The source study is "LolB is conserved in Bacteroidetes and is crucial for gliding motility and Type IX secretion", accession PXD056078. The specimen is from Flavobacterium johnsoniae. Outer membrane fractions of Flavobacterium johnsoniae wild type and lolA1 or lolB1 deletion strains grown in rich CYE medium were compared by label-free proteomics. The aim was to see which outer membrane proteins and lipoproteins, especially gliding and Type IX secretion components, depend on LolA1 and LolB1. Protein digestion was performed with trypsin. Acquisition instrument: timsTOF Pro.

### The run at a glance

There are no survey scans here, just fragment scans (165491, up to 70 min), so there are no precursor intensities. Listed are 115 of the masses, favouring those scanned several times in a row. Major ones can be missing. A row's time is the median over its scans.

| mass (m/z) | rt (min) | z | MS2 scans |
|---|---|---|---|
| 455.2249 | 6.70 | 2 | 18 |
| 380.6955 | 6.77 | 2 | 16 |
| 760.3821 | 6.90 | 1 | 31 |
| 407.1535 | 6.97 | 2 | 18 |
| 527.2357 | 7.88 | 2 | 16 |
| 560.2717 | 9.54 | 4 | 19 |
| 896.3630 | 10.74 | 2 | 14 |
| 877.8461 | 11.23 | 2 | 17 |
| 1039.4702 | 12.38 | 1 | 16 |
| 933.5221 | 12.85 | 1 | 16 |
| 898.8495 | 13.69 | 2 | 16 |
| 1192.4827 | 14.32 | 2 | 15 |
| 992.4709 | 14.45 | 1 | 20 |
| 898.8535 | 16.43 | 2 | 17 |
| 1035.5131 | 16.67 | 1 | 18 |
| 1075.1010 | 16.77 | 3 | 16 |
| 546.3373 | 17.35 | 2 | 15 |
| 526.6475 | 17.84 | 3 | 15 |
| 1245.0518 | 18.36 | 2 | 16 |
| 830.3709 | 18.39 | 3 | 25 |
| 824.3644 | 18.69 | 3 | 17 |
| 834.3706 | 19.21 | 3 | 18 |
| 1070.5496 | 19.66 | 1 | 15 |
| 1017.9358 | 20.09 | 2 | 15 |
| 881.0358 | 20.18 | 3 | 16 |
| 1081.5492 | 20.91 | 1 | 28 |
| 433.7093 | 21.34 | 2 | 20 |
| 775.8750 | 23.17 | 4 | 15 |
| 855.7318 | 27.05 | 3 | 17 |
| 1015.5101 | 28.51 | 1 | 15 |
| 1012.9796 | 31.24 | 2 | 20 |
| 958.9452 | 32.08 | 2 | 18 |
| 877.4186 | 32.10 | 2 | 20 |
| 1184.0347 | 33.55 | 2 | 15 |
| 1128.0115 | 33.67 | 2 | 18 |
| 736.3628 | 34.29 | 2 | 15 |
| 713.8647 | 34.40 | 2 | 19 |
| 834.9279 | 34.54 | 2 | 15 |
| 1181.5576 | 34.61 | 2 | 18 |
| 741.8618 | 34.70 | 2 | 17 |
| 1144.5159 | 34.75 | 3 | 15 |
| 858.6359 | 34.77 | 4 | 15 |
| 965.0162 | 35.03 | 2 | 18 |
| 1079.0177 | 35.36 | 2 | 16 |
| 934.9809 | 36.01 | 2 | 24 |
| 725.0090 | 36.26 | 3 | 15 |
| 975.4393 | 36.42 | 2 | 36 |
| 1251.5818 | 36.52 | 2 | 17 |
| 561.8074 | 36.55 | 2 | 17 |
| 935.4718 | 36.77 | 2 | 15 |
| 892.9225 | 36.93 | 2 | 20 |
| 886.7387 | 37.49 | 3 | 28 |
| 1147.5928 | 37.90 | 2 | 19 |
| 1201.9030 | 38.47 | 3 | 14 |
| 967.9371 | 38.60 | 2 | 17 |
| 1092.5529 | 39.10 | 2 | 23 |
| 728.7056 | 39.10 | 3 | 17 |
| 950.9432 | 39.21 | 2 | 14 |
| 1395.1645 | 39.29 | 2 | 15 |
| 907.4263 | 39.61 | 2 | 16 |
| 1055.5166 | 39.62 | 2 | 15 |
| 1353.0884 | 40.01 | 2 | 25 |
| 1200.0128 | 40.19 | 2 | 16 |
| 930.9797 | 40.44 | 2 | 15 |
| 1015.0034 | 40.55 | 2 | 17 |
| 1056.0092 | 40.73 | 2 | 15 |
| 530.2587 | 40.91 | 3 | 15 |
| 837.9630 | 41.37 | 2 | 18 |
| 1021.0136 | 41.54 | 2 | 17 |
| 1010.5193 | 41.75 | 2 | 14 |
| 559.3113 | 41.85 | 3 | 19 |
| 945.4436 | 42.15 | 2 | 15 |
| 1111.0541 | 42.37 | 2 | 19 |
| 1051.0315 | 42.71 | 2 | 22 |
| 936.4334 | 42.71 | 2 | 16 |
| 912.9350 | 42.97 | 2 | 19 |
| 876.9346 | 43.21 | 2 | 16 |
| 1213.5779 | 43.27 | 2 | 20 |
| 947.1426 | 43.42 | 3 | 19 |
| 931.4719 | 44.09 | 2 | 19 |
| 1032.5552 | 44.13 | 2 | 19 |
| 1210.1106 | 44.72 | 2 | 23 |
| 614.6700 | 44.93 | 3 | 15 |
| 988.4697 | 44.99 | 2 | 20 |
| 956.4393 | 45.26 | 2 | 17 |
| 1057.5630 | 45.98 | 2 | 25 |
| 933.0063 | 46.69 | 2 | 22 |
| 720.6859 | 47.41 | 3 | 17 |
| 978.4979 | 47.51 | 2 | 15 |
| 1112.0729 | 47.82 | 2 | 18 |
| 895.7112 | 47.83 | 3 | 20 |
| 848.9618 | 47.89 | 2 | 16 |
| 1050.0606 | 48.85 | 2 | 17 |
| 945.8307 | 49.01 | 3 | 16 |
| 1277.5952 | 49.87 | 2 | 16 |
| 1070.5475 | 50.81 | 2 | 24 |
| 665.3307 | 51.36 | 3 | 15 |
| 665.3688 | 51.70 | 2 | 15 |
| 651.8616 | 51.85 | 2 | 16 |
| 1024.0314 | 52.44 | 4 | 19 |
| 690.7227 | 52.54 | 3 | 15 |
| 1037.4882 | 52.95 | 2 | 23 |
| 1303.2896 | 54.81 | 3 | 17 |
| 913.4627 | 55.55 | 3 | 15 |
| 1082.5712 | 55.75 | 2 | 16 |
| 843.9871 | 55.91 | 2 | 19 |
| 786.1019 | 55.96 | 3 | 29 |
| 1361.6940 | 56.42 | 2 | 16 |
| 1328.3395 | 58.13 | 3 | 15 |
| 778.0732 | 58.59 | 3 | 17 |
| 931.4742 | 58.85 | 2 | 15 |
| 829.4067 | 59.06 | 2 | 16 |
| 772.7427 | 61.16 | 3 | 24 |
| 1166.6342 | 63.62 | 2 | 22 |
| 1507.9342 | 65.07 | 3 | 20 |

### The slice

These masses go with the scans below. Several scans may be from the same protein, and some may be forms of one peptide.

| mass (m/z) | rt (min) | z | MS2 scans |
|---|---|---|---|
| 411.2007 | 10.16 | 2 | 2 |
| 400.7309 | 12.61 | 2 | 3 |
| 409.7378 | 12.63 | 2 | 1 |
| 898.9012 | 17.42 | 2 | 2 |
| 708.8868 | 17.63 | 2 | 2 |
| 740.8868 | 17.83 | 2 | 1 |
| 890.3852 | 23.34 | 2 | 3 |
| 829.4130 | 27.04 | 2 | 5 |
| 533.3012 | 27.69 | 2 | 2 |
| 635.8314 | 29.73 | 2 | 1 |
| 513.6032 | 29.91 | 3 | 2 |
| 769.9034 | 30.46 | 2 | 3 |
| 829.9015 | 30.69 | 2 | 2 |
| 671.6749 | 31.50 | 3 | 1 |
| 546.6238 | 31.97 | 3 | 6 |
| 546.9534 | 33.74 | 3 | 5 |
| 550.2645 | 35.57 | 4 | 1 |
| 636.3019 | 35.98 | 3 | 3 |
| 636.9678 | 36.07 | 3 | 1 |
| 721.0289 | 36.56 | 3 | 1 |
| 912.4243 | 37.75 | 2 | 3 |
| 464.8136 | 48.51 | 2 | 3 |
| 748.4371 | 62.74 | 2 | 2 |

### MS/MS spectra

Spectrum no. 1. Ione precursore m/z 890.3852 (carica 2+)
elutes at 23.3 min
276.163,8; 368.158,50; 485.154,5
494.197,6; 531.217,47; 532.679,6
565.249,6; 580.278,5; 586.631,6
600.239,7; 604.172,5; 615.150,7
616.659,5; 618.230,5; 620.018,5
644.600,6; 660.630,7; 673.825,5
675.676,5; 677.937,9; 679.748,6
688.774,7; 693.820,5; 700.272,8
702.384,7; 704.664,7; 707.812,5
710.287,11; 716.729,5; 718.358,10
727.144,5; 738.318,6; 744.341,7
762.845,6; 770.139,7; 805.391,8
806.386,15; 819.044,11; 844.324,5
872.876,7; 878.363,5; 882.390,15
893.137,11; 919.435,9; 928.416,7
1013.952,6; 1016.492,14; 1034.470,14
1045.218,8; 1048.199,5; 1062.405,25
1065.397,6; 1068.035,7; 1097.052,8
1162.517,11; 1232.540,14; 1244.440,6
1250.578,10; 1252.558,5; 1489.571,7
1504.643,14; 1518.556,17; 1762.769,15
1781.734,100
Labelled peaks: 276.16 is y2 | 718.36 is y5 | 805.39 is y6 | 919.44 is y7 | 1034.47 is y8 | 1162.52 is y9 | 368.16 is b3 | 531.22 is b4 | 1062.41 is b9 | 600.24 is b5-H2O
Potential peptides:
1. [Gln->pyro-Glu]-QQQYSQDNSWQQTR | near certain, 99%

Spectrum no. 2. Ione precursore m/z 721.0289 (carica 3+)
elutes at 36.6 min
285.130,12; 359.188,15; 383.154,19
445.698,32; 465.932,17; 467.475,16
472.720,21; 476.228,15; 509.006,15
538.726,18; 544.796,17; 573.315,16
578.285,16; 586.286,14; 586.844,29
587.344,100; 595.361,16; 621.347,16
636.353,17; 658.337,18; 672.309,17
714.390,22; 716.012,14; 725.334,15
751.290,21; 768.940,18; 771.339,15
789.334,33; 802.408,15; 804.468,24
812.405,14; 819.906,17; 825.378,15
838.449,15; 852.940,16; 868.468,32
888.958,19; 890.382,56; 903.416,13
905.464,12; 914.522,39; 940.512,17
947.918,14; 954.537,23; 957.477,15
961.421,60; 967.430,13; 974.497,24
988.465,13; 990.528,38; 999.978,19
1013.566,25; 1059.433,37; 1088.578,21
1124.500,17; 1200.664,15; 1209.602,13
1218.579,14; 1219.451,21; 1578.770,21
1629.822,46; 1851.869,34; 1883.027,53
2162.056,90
Labelled peaks: 789.33 is y7 | 890.38 is y8 | 445.70 is y8 2+ | 961.42 is y9 | 586.29 is y11 2+ | 804.47 is b8 | 990.53 is b10 | 1200.66 is b12 | 636.35 is b13 2+ | 771.34 is y7-H2O | 812.41 is y16-NH3 2+
Potential peptides:
1. FKTSGLGIADPIATN[Deamidated]DTPEGR | likely, 75%
2. something unlisted | long shot, 25%

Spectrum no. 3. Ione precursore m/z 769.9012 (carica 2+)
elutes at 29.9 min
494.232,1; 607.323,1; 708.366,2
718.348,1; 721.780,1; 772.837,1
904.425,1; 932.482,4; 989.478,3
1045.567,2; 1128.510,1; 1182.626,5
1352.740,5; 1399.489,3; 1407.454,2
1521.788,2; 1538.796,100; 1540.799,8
Labelled peaks: 718.35 is y6 | 932.48 is y8 | 1045.57 is y9 | 1182.63 is y10 | 1352.74 is y12 | 494.23 is b5 | 607.32 is b6 | 708.37 is b7 | 1538.80 is prec
Potential peptides:
1. GEGIHLTLNENSVR | very likely, 90%

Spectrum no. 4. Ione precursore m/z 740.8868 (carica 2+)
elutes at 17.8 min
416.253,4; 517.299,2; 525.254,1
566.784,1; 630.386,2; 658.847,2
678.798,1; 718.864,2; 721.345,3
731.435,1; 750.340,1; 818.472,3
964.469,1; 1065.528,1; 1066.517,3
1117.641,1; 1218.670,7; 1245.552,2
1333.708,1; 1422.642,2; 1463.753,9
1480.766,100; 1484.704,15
Labelled peaks: 416.25 is y4 | 517.30 is y5 | 630.39 is y6 | 731.44 is y7 | 818.47 is y8 | 1117.64 is y10 | 1218.67 is y11 | 1333.71 is y12 | 750.34 is b6 | 964.47 is b8 | 1065.53 is b9 | 658.85 is y12-NH3 2+ | 1480.77 is prec
Potential peptides:
1. FDTNK[Carbamidomethyl]STLTPTAK | likely, 75%
2. something unlisted | long shot, 25%

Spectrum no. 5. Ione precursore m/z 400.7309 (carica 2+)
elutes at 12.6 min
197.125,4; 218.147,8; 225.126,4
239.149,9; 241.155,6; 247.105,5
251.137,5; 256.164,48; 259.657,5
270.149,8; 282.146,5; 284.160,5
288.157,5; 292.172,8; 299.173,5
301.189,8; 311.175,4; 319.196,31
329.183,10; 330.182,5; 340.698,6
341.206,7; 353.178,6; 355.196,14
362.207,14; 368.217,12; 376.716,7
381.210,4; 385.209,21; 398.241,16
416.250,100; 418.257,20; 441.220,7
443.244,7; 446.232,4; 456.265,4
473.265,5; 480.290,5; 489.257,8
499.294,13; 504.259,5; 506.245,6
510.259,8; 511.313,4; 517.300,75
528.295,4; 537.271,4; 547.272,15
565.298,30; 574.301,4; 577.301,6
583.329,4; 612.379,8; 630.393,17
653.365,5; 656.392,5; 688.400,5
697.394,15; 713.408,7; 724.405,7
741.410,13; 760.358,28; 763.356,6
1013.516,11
Labelled peaks: 218.15 is y2 | 319.20 is y3 | 416.25 is y4 | 517.30 is y5 | 630.39 is y6 | 713.41 is y7 | 284.16 is b3 | 385.21 is b4 | 301.19 is y3-H2O | 398.24 is y4-H2O | 499.29 is y5-H2O | 612.38 is y6-H2O | 565.30 is b6-H2O | 256.16 is a3
Potential peptides:
1. ST[Dehydrated]LTPTAK | likely, 65%
2. S[Dehydrated]TLTPTAK | long shot, 20%
3. something unlisted | long shot, 15%
The fragments leave the site open.

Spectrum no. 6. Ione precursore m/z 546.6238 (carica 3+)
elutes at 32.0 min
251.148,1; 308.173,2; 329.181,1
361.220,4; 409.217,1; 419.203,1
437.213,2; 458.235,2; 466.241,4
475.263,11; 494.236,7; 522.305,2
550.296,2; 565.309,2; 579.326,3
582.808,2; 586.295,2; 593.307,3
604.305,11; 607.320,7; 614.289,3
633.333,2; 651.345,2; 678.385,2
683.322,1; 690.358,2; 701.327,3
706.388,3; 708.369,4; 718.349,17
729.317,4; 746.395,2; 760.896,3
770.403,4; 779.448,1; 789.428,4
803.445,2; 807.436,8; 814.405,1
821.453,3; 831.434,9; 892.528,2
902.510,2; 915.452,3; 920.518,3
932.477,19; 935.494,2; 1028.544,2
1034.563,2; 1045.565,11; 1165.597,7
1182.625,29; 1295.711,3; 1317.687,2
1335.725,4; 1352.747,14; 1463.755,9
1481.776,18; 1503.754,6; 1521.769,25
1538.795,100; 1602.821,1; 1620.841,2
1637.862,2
Relative to scan 3, this peptide measures about 99.06 Da heavier. The peaks in common include that scan's y6, y8, y9 and y10. Moved by the same mass: that scan's b5 to 593.31 (b6 here), b6 to 706.39 (b7 here), b7 to 807.44 (b8 here).
Labelled peaks: 361.22 is y3 | 475.26 is y4 | 604.31 is y5 | 718.35 is y6 | 831.43 is y7 | 932.48 is y8 | 1045.57 is y9 | 1182.63 is y10 | 1295.71 is y11 | 1481.78 is y13 | 1538.80 is y14 | 593.31 is b6 | 706.39 is b7 | 807.44 is b8 | 920.52 is b9 | 1034.56 is b10 | 1463.76 is b14 | 458.24 is y4-NH3 | 586.30 is y5-H2O | 701.33 is y6-NH3 | 814.41 is y7-NH3 | 915.45 is y8-NH3 | 1028.54 is y9-NH3 | 1165.60 is y10-NH3 | 582.81 is y10-H2O 2+ | 1521.77 is y14-NH3 | 760.90 is y14-H2O 2+ | 789.43 is b8-H2O | 902.51 is b9-H2O | 565.31 is a6 | 892.53 is a9 | 1637.86 is prec | 308.17 is internal-GIH | 329.18 is internal-TLN | 437.21 is internal-EGIH
Potential peptides:
1. VGEGIHLTLNENSVR | near certain, 99%

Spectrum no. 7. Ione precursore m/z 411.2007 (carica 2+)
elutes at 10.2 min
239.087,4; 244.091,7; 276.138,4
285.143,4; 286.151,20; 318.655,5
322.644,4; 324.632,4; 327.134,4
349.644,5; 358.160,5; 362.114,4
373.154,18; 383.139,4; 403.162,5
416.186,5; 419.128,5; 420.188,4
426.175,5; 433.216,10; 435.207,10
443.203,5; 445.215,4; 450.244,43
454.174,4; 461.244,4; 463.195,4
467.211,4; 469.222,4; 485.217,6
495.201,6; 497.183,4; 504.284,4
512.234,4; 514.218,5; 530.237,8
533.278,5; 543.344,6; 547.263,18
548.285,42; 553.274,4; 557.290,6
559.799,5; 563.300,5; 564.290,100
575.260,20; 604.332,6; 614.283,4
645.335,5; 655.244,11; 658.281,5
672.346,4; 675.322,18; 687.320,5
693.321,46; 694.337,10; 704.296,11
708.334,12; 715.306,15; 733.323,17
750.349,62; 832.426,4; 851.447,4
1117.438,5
Labelled peaks: 450.24 is y3 | 564.29 is y4 | 693.32 is y5 | 750.35 is y6 | 286.15 is y2-NH3 | 433.22 is y3-NH3 | 547.26 is y4-NH3 | 675.32 is y5-H2O | 733.32 is y6-NH3 | 244.09 is internal-EN
Potential peptides:
1. AGENFQR | very likely, 90%

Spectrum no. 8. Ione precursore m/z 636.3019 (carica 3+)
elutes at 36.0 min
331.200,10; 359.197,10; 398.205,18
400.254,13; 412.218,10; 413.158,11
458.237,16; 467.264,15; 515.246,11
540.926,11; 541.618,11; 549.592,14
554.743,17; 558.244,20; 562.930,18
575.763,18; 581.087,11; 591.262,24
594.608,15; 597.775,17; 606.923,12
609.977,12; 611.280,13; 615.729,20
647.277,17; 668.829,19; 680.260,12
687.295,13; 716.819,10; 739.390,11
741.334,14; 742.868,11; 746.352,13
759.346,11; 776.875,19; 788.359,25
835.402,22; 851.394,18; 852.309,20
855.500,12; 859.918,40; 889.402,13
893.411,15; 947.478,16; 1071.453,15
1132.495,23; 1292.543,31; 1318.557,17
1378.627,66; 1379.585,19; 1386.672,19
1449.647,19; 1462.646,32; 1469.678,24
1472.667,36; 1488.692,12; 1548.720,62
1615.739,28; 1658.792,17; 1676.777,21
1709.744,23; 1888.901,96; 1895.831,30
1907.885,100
Labelled peaks: 458.24 is y4 | 788.36 is y7 | 889.40 is y8 | 1378.63 is y13 | 746.35 is y14 2+ | 1548.72 is y15 | 859.92 is y17 2+ | 359.20 is b4 | 947.48 is b10 | 851.39 is y17-NH3 2+ | 398.21 is b5-H2O | 331.20 is a4
Potential peptides:
1. TSGLGIADPIATNDTPEGR with a sodium ion in place of a proton (+21.982 Da); the site is not settled | toss-up, 40%
2. something unlisted | toss-up, 60%

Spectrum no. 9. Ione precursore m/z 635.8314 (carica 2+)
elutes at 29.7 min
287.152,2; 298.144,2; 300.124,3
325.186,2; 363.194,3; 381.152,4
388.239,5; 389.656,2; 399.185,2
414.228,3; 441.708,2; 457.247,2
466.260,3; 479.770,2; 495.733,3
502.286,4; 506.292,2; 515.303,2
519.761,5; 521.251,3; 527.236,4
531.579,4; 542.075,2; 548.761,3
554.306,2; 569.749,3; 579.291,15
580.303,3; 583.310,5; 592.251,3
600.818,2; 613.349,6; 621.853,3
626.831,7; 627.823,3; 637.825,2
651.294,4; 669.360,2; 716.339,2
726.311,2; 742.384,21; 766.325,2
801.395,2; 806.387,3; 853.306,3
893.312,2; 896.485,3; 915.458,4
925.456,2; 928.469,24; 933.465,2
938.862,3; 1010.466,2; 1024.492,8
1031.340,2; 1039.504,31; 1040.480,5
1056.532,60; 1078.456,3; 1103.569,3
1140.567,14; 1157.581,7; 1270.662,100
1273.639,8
Labelled peaks: 613.35 is y4 | 742.38 is y5 | 928.47 is y6 | 1056.53 is y7 | 1157.58 is y8 | 579.29 is y8 2+ | 1039.50 is y7-NH3 | 519.76 is y7-H2O 2+ | 1140.57 is y8-NH3 | 325.19 is b3-H2O | 626.83 is prec-H2O 2+ | 1270.66 is prec
Potential peptides:
1. LTQWEFYKR | near certain, 99%

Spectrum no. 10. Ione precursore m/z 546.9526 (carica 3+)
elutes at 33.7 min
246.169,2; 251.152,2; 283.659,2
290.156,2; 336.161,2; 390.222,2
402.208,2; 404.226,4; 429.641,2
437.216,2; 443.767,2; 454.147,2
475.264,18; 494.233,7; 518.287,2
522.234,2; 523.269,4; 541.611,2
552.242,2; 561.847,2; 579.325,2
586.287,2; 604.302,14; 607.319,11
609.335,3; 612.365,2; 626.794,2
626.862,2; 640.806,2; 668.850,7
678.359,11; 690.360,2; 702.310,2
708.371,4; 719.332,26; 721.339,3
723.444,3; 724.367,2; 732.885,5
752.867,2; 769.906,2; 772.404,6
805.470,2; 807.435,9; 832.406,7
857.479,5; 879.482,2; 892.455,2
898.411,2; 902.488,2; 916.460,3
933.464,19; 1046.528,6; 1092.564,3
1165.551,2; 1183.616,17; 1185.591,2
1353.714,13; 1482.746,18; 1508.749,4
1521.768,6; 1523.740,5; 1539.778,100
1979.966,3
Against scan 6, the neutral mass is about 0.99 Da heavier. Shared peaks include that scan's b8, y4 and y5. Moved by the same mass: scan 6's y6 to 719.33, y7 to 832.41, y8 to 933.46, y9 to 1046.53, y10 to 1183.62.
Labelled peaks: 475.26 is y4 | 604.30 is y5 | 719.33 is y6 | 832.41 is y7 | 933.46 is y8 | 1046.53 is y9 | 1183.62 is y10 | 1353.71 is y12 | 1482.75 is y13 | 1539.78 is y14 | 807.44 is b8 | 404.23 is b8 2+ | 518.29 is b10 2+ | 586.29 is y5-H2O | 702.31 is y6-NH3 | 668.85 is y12-NH3 2+ | 732.89 is y13-H2O 2+ | 1521.77 is y14-H2O | 724.37 is b14-NH3 2+ | 251.15 is internal-IH | 437.22 is internal-EGIH
Potential peptides:
1. VGEGIHLTLN[Deamidated]ENSVR | near certain, 99%

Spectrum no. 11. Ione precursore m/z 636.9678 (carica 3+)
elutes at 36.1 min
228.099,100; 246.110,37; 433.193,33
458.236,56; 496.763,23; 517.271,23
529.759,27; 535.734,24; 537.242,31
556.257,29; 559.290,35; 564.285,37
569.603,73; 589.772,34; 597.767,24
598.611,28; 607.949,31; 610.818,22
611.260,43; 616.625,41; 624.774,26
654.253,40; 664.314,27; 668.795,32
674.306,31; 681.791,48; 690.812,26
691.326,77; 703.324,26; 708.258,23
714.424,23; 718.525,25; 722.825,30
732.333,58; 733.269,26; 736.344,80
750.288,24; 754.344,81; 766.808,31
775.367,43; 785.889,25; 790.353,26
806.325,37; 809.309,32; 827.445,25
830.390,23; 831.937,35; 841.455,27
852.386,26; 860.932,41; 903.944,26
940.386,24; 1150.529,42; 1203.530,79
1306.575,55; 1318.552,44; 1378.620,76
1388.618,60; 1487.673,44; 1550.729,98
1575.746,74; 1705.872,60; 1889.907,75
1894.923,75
Labelled peaks: 458.24 is y4 | 559.29 is y5 | 597.77 is y11 2+ | 690.81 is y13 2+ | 1550.73 is y15 | 860.93 is y17 2+ | 246.11 is b3 | 681.79 is y13-H2O 2+ | 852.39 is y17-NH3 2+ | 228.10 is b3-H2O
Potential peptides:
1. TSGLGIADPIATNDTPEGR + an aluminium ion in place of three protons (+23.958 Da) (site open) | toss-up, 40%
2. something unlisted | toss-up, 60%

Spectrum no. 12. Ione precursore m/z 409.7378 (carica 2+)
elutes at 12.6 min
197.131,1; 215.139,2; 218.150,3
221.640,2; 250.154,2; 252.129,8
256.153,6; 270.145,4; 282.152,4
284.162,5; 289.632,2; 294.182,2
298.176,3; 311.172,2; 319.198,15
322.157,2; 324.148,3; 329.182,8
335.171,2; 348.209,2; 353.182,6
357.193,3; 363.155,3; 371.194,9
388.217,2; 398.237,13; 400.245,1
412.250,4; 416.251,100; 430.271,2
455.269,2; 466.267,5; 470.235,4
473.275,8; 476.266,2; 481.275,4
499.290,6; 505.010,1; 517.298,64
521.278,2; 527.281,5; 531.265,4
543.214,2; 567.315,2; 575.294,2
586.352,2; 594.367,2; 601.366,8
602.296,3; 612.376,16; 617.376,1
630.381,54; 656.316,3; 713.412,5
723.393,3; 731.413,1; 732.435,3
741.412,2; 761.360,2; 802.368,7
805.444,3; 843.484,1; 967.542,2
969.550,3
Labelled peaks: 218.15 is y2 | 319.20 is y3 | 416.25 is y4 | 517.30 is y5 | 630.38 is y6 | 398.24 is y4-H2O | 499.29 is y5-H2O | 612.38 is y6-H2O | 284.16 is b3-H2O | 215.14 is internal-TL | 270.15 is internal-PTA | 371.19 is internal-TPTA
Potential peptides:
1. STLTPTAK | near certain, 99%

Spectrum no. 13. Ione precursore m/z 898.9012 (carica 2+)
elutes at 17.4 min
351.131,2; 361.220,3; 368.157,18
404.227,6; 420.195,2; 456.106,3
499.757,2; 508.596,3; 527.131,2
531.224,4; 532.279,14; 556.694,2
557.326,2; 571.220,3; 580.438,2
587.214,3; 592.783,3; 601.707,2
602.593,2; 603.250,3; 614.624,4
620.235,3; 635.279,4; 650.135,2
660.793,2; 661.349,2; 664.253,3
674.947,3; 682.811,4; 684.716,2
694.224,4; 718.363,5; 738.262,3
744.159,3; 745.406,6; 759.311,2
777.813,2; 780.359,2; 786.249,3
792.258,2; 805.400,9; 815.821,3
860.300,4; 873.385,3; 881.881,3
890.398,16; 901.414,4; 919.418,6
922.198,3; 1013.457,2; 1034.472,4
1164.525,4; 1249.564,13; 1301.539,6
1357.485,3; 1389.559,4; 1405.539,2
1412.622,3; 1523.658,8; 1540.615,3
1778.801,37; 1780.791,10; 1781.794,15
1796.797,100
Relative to scan 1, this peptide measures about 17.03 Da heavier. Recurring here: that scan's y5, y6 and y8.
Labelled peaks: 404.23 is y3 | 532.28 is y4 | 718.36 is y5 | 805.40 is y6 | 1034.47 is y8 | 1249.56 is y10 | 1412.62 is y11 | 635.28 is b5 | 901.41 is y7-H2O | 1523.66 is y12-NH3 | 368.16 is b3-NH3 | 531.22 is b4-NH3 | 890.40 is prec-NH3 2+ | 1796.80 is prec
Potential peptides:
1. QQQYSQDNSWQQTR | near certain, 99%

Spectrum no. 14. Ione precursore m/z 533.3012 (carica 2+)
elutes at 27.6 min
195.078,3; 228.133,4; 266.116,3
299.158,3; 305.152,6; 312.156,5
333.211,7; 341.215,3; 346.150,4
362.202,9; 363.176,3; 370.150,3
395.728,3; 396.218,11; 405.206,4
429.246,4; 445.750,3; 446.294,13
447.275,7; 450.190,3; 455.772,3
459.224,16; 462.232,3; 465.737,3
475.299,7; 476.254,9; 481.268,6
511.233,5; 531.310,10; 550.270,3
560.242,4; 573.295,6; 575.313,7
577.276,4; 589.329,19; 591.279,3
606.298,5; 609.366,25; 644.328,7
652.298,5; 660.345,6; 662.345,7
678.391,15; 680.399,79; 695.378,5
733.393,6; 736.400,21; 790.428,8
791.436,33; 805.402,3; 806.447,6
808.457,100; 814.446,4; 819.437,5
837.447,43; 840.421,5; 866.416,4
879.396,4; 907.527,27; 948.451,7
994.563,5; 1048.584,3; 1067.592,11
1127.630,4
Labelled peaks: 333.21 is y3 | 446.29 is y4 | 609.37 is y5 | 680.40 is y6 | 808.46 is y7 | 907.53 is y8 | 994.56 is y9 | 733.39 is b7 | 791.44 is y7-NH3 | 395.73 is y7-H2O 2+ | 396.22 is y7-NH3 2+ | 445.75 is y8-NH3 2+ | 814.45 is b8-H2O | 228.13 is internal-VQ | 462.23 is internal-VQAY | 476.25 is internal-QAYL
Potential peptides:
1. ASVQAYLVSK | near certain, 99%

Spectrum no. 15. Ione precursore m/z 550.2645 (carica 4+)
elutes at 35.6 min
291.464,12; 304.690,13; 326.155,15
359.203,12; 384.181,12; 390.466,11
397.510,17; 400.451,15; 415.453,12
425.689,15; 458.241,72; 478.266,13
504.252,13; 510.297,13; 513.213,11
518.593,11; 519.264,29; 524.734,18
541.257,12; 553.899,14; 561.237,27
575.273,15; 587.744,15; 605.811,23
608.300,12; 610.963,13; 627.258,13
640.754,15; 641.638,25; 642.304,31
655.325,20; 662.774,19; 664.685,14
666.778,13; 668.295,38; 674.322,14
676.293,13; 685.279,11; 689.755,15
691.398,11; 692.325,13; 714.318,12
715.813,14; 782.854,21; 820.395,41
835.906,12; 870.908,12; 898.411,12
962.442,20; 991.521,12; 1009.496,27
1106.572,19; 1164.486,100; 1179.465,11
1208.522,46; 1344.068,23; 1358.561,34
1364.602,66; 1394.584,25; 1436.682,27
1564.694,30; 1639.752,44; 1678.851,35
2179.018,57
Labelled peaks: nothing assigned
Potential peptides: no confident match

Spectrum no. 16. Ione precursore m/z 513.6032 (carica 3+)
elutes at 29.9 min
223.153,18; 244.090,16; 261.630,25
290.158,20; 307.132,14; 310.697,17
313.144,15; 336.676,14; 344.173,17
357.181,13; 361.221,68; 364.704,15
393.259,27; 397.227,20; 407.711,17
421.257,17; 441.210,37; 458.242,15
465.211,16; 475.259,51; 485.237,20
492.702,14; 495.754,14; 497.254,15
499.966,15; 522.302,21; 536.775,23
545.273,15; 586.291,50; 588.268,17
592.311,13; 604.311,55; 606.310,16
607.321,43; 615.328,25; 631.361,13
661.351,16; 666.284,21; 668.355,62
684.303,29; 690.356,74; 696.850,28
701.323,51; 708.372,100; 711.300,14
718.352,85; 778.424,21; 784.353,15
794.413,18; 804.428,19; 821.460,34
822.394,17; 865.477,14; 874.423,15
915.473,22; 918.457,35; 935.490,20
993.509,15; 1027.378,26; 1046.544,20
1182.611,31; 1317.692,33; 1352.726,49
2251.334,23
The same neutral mass as scan 3, at another charge and at about the same time. Recurring here: that scan's b6, b7, y6, y10 and y12.
Labelled peaks: 361.22 is y3 | 475.26 is y4 | 604.31 is y5 | 718.35 is y6 | 1182.61 is y10 | 1352.73 is y12 | 244.09 is b3 | 357.18 is b4 | 607.32 is b6 | 708.37 is b7 | 821.46 is b8 | 935.49 is b9 | 458.24 is y4-NH3 | 586.29 is y5-H2O | 701.32 is y6-NH3 | 407.71 is y7-NH3 2+ | 668.36 is y12-NH3 2+ | 690.36 is b7-H2O | 918.46 is b9-NH3 | 1046.54 is b10-H2O | 421.26 is internal-GIHL
Potential peptides:
1. GEGIHLTLNENSVR | near certain, 99%

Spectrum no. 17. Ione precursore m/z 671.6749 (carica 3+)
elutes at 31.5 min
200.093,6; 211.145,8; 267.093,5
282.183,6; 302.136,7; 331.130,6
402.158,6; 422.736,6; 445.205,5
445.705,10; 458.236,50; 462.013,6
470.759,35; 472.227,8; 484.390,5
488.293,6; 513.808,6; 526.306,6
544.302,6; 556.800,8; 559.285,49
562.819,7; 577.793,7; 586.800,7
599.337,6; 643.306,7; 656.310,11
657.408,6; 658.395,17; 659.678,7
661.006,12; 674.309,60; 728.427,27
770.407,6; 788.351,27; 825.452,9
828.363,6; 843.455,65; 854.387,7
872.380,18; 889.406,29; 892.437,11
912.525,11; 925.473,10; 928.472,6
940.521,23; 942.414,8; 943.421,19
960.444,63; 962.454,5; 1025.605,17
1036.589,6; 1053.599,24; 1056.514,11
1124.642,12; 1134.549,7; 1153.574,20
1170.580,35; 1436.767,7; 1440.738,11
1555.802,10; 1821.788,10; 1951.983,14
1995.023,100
Labelled peaks: 458.24 is y4 | 559.29 is y5 | 674.31 is y6 | 788.35 is y7 | 889.41 is y8 | 445.21 is y8 2+ | 960.44 is y9 | 1170.58 is y11 | 643.31 is y12 2+ | 892.44 is y18 2+ | 544.30 is b6 | 728.43 is b8 | 843.46 is b9 | 940.52 is b10 | 470.76 is b10 2+ | 1053.60 is b11 | 1124.64 is b12 | 562.82 is b12 2+ | 1555.80 is b16 | 656.31 is y6-H2O | 872.38 is y8-NH3 | 942.41 is y9-H2O | 943.42 is y9-NH3 | 1056.51 is y10-NH3 | 526.31 is b6-H2O | 825.45 is b9-H2O | 1025.61 is a11 | 211.15 is internal-PI | 282.18 is internal-PIA
Potential peptides:
1. KTSGLGIADPIATNDTPEGR | near certain, 99%

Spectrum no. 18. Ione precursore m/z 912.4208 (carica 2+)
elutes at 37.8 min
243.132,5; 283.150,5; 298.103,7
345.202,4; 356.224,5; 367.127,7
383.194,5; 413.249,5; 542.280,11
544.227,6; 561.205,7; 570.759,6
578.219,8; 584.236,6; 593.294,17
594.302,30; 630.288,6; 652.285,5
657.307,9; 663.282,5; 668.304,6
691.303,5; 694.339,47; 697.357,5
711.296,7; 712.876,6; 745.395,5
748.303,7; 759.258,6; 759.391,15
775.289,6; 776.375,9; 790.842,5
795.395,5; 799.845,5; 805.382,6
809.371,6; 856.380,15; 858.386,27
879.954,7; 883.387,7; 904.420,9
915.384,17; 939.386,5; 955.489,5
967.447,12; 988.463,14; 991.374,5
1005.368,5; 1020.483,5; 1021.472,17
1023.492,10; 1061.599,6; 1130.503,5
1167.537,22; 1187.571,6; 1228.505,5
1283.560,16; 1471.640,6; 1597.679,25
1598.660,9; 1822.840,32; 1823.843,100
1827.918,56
Labelled peaks: 593.29 is y5 | 694.34 is y6 | 1020.48 is y8 | 1167.54 is y9 | 1597.68 is y13 | 356.22 is b3 | 542.28 is b5 | 657.31 is b6 | 967.45 is b8 | 1130.50 is b9 | 1823.84 is prec
Potential peptides:
1. LIEGEDFYYTPEGYK | near certain, 99%

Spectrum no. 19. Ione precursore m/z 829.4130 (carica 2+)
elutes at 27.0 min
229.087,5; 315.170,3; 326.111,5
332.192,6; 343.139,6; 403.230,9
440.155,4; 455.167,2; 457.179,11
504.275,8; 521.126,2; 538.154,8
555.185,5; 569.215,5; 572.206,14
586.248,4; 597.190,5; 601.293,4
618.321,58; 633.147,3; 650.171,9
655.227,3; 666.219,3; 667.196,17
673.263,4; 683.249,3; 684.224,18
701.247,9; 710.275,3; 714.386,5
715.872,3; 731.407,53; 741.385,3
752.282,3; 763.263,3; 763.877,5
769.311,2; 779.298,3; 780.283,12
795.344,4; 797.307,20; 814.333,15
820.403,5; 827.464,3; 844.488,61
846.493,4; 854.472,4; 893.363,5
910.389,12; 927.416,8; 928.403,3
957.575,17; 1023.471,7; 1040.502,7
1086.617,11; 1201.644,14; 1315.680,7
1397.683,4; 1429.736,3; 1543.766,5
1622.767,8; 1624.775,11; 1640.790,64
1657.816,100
Labelled peaks: 332.19 is y3 | 403.23 is y4 | 504.28 is y5 | 618.32 is y6 | 731.41 is y7 | 844.49 is y8 | 957.58 is y9 | 1086.62 is y10 | 1201.64 is y11 | 1315.68 is y12 | 1429.74 is y13 | 1543.77 is y14 | 343.14 is b3 | 457.18 is b4 | 572.21 is b5 | 701.25 is b6 | 814.33 is b7 | 927.42 is b8 | 1040.50 is b9 | 315.17 is y3-NH3 | 601.29 is y6-NH3 | 827.46 is y8-NH3 | 763.88 is y14-NH3 2+ | 326.11 is b3-NH3 | 440.16 is b4-NH3 | 555.19 is b5-NH3 | 684.22 is b6-NH3 | 797.31 is b7-NH3 | 910.39 is b8-NH3 | 1023.47 is b9-NH3 | 820.40 is prec-H2O 2+ | 1657.82 is prec
Potential peptides:
1. NNNNDEIIINTANAK | near certain, 99%

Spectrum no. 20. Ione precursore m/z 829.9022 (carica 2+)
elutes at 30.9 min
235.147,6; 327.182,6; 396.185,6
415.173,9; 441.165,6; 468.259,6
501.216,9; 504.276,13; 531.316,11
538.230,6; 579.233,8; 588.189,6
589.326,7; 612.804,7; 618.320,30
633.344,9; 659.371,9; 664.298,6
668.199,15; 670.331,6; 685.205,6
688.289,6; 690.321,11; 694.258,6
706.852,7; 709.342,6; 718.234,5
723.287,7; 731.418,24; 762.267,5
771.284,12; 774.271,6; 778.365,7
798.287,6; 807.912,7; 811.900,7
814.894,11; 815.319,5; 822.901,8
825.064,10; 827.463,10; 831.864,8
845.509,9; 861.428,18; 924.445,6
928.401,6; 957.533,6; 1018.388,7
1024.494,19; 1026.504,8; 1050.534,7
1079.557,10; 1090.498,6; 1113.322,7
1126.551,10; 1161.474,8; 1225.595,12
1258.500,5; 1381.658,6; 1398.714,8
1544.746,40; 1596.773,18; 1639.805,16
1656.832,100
Labelled peaks: 504.28 is y5 | 618.32 is y6 | 731.42 is y7 | 1544.75 is y14 | 815.32 is b7 | 928.40 is b8 | 827.46 is y8-NH3 | 706.85 is y13-NH3 2+ | 685.21 is b6-NH3 | 798.29 is b7-NH3
Potential peptides:
1. NN[Deamidated]NNDEIIINTANAK | long shot, 30%
2. NNN[Deamidated]NDEIIINTANAK | long shot, 20%
3. NNNN[Deamidated]DEIIINTANAK | long shot, 15%
4. N[Deamidated]NNNDEIIINTANAK | long shot, 10%
5. something unlisted | long shot, 25%
The fragments leave the site open.

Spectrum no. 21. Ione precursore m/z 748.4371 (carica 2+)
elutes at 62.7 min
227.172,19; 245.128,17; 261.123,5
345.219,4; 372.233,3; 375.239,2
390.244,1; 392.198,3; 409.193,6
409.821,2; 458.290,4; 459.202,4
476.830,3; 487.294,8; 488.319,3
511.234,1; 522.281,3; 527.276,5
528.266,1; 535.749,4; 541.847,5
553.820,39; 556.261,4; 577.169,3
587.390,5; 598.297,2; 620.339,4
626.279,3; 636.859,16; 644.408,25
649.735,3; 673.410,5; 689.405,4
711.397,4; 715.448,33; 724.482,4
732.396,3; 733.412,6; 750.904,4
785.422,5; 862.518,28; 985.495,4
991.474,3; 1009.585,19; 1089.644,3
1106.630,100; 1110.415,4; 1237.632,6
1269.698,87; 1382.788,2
Labelled peaks: 375.24 is y3 | 488.32 is y4 | 587.39 is y5 | 644.41 is y6 | 715.45 is y7 | 862.52 is y8 | 1009.59 is y9 | 1106.63 is y10 | 553.82 is y10 2+ | 1269.70 is y11 | 1382.79 is y12 | 227.17 is b2 | 390.24 is b3 | 487.29 is b4 | 245.13 is y2-NH3 | 372.23 is b3-H2O | 261.12 is internal-YP | 392.20 is internal-PFF
Potential peptides:
1. LLYPFFAGVLLSR | near certain, 99%

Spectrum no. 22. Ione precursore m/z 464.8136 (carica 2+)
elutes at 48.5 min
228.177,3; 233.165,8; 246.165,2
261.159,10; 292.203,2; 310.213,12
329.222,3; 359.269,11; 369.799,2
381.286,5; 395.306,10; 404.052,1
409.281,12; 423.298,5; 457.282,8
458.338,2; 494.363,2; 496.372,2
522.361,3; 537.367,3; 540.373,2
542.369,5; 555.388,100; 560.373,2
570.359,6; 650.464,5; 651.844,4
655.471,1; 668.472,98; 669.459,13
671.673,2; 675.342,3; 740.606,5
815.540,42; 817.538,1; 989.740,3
Labelled peaks: 359.27 is y3 | 458.34 is y4 | 555.39 is y5 | 668.47 is y6 | 815.54 is y7 | 261.16 is b2 | 570.36 is b5 | 233.17 is a2 | 542.37 is a5 | 310.21 is internal-LPV | 409.28 is internal-PVLV | 423.30 is internal-LPVL | 457.28 is internal-FLPV
Potential peptides:
1. IFLPVLVK | near certain, 99%

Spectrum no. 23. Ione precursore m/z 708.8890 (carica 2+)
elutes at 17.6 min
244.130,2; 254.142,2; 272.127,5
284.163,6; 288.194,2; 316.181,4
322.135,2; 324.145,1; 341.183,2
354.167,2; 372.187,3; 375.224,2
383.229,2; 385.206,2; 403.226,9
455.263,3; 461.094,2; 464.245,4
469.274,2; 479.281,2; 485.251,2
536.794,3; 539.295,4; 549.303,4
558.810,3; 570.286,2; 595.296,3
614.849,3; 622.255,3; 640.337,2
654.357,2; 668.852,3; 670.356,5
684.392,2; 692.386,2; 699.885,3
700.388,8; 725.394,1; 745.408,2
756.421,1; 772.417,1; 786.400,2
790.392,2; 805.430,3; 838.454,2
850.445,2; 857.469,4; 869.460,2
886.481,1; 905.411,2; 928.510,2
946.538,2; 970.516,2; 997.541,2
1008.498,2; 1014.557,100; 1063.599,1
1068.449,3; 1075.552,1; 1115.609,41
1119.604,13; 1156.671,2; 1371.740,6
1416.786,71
Labelled peaks: 375.22 is y3 | 1014.56 is y9 | 1115.61 is y10 | 614.85 is y11 2+ | 857.47 is b8 | 928.51 is b9 | 244.13 is y2-H2O | 997.54 is y9-NH3 | 549.30 is y10-H2O 2+ | 284.16 is b3-H2O | 385.21 is b4-H2O | 699.89 is prec-H2O 2+ | 455.26 is internal-PTAK[Carbamidomethyl] | 640.34 is internal-PTAK[Carbamidomethyl]AN
Potential peptides:
1. STLTPTAK[Carbamidomethyl]ANLDK | likely, 75%
2. something unlisted | long shot, 25%

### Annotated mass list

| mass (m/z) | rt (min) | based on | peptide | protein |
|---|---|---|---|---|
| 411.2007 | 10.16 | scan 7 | AGENFQR | DUF4834 domain-containing protein (A0A1M7BNP5) |
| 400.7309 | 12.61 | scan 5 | ST[Dehydrated]LTPTAK (site uncertain) | OmpA/MotB domain protein (A5FNC8) |
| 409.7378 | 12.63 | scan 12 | STLTPTAK | OmpA/MotB domain protein (A5FNC8) |
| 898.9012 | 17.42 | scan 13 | QQQYSQDNSWQQTR | DUF4834 domain-containing protein (A0A1M7BNP5) |
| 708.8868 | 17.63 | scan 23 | STLTPTAK[Carbamidomethyl]ANLDK (uncertain) | OmpA/MotB domain protein (A5FNC8), if the peptide is right |
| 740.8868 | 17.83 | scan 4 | FDTNK[Carbamidomethyl]STLTPTAK (uncertain) | OmpA/MotB domain protein (A5FNC8), if the peptide is right |
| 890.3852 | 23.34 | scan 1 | [Gln->pyro-Glu]-QQQYSQDNSWQQTR | DUF4834 domain-containing protein (A0A1M7BNP5) |
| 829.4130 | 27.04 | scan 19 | NNNNDEIIINTANAK | DUF4834 domain-containing protein (A0A1M7BNP5) |
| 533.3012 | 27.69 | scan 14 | ASVQAYLVSK | OmpA/MotB domain protein (A5FNC8) |
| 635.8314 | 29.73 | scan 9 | LTQWEFYKR | Acyltransferase (A0A1J7BQT4) |
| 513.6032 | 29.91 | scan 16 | GEGIHLTLNENSVR | OmpA/MotB domain protein (A5FNC8) |
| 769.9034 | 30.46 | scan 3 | GEGIHLTLNENSVR | OmpA/MotB domain protein (A5FNC8) |
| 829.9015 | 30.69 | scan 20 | NN[Deamidated]NNDEIIINTANAK (only a guess) | DUF4834 domain-containing protein (A0A1M7BNP5), if the peptide is right |
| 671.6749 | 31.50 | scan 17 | KTSGLGIADPIATNDTPEGR | OmpA/MotB domain protein (A5FNC8) |
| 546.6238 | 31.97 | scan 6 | VGEGIHLTLNENSVR | OmpA/MotB domain protein (A5FNC8) |
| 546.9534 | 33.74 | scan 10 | VGEGIHLTLN[Deamidated]ENSVR | OmpA/MotB domain protein (A5FNC8) |
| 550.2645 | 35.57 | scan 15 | unknown | - |
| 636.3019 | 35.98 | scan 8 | TSGLGIADPIATNDTPEGR with a sodium ion in place of a proton (+21.982 Da); the site is not settled (only a guess) | OmpA/MotB domain protein (A5FNC8), if the peptide is right |
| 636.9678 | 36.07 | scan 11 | TSGLGIADPIATNDTPEGR + an aluminium ion in place of three protons (+23.958 Da) (site open) (only a guess) | OmpA/MotB domain protein (A5FNC8), if the peptide is right |
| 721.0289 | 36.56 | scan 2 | FKTSGLGIADPIATN[Deamidated]DTPEGR (uncertain) | OmpA/MotB domain protein (A5FNC8), if the peptide is right |
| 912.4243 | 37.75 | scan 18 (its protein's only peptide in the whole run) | LIEGEDFYYTPEGYK | Uncharacterized protein (A0A1J7CR27) (rests on one peptide) |
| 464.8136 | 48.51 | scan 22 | IFLPVLVK | DUF4834 domain-containing protein (A0A1M7BNP5) |
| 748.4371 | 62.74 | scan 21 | LLYPFFAGVLLSR | Acyltransferase (A0A1J7BQT4) |

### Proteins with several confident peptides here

- Scans 1, 7, 13, 19 and 22: 4 peptides of DUF4834 domain-containing protein (SAMN05444388_105169, A0A1M7BNP5). These scans cover residues 31-38 and 44-79 of its 97 residues. Scan 20 may belong here too.
- Scans 3, 5, 6, 10, 12, 14, 16 and 17: 5 peptides of OmpA/MotB domain protein (Fjoh_0258, A5FNC8). These scans cover residues 100-114, 120-127, 169-178 and 186-205 of its 231 residues. Scans 2, 4, 8, 11 and 23 may belong here too.
- Scans 9 and 21: 2 peptides of Acyltransferase (BKM63_15305, A0A1J7BQT4). These scans cover residues 76-84 and 221-233 of its 377 residues.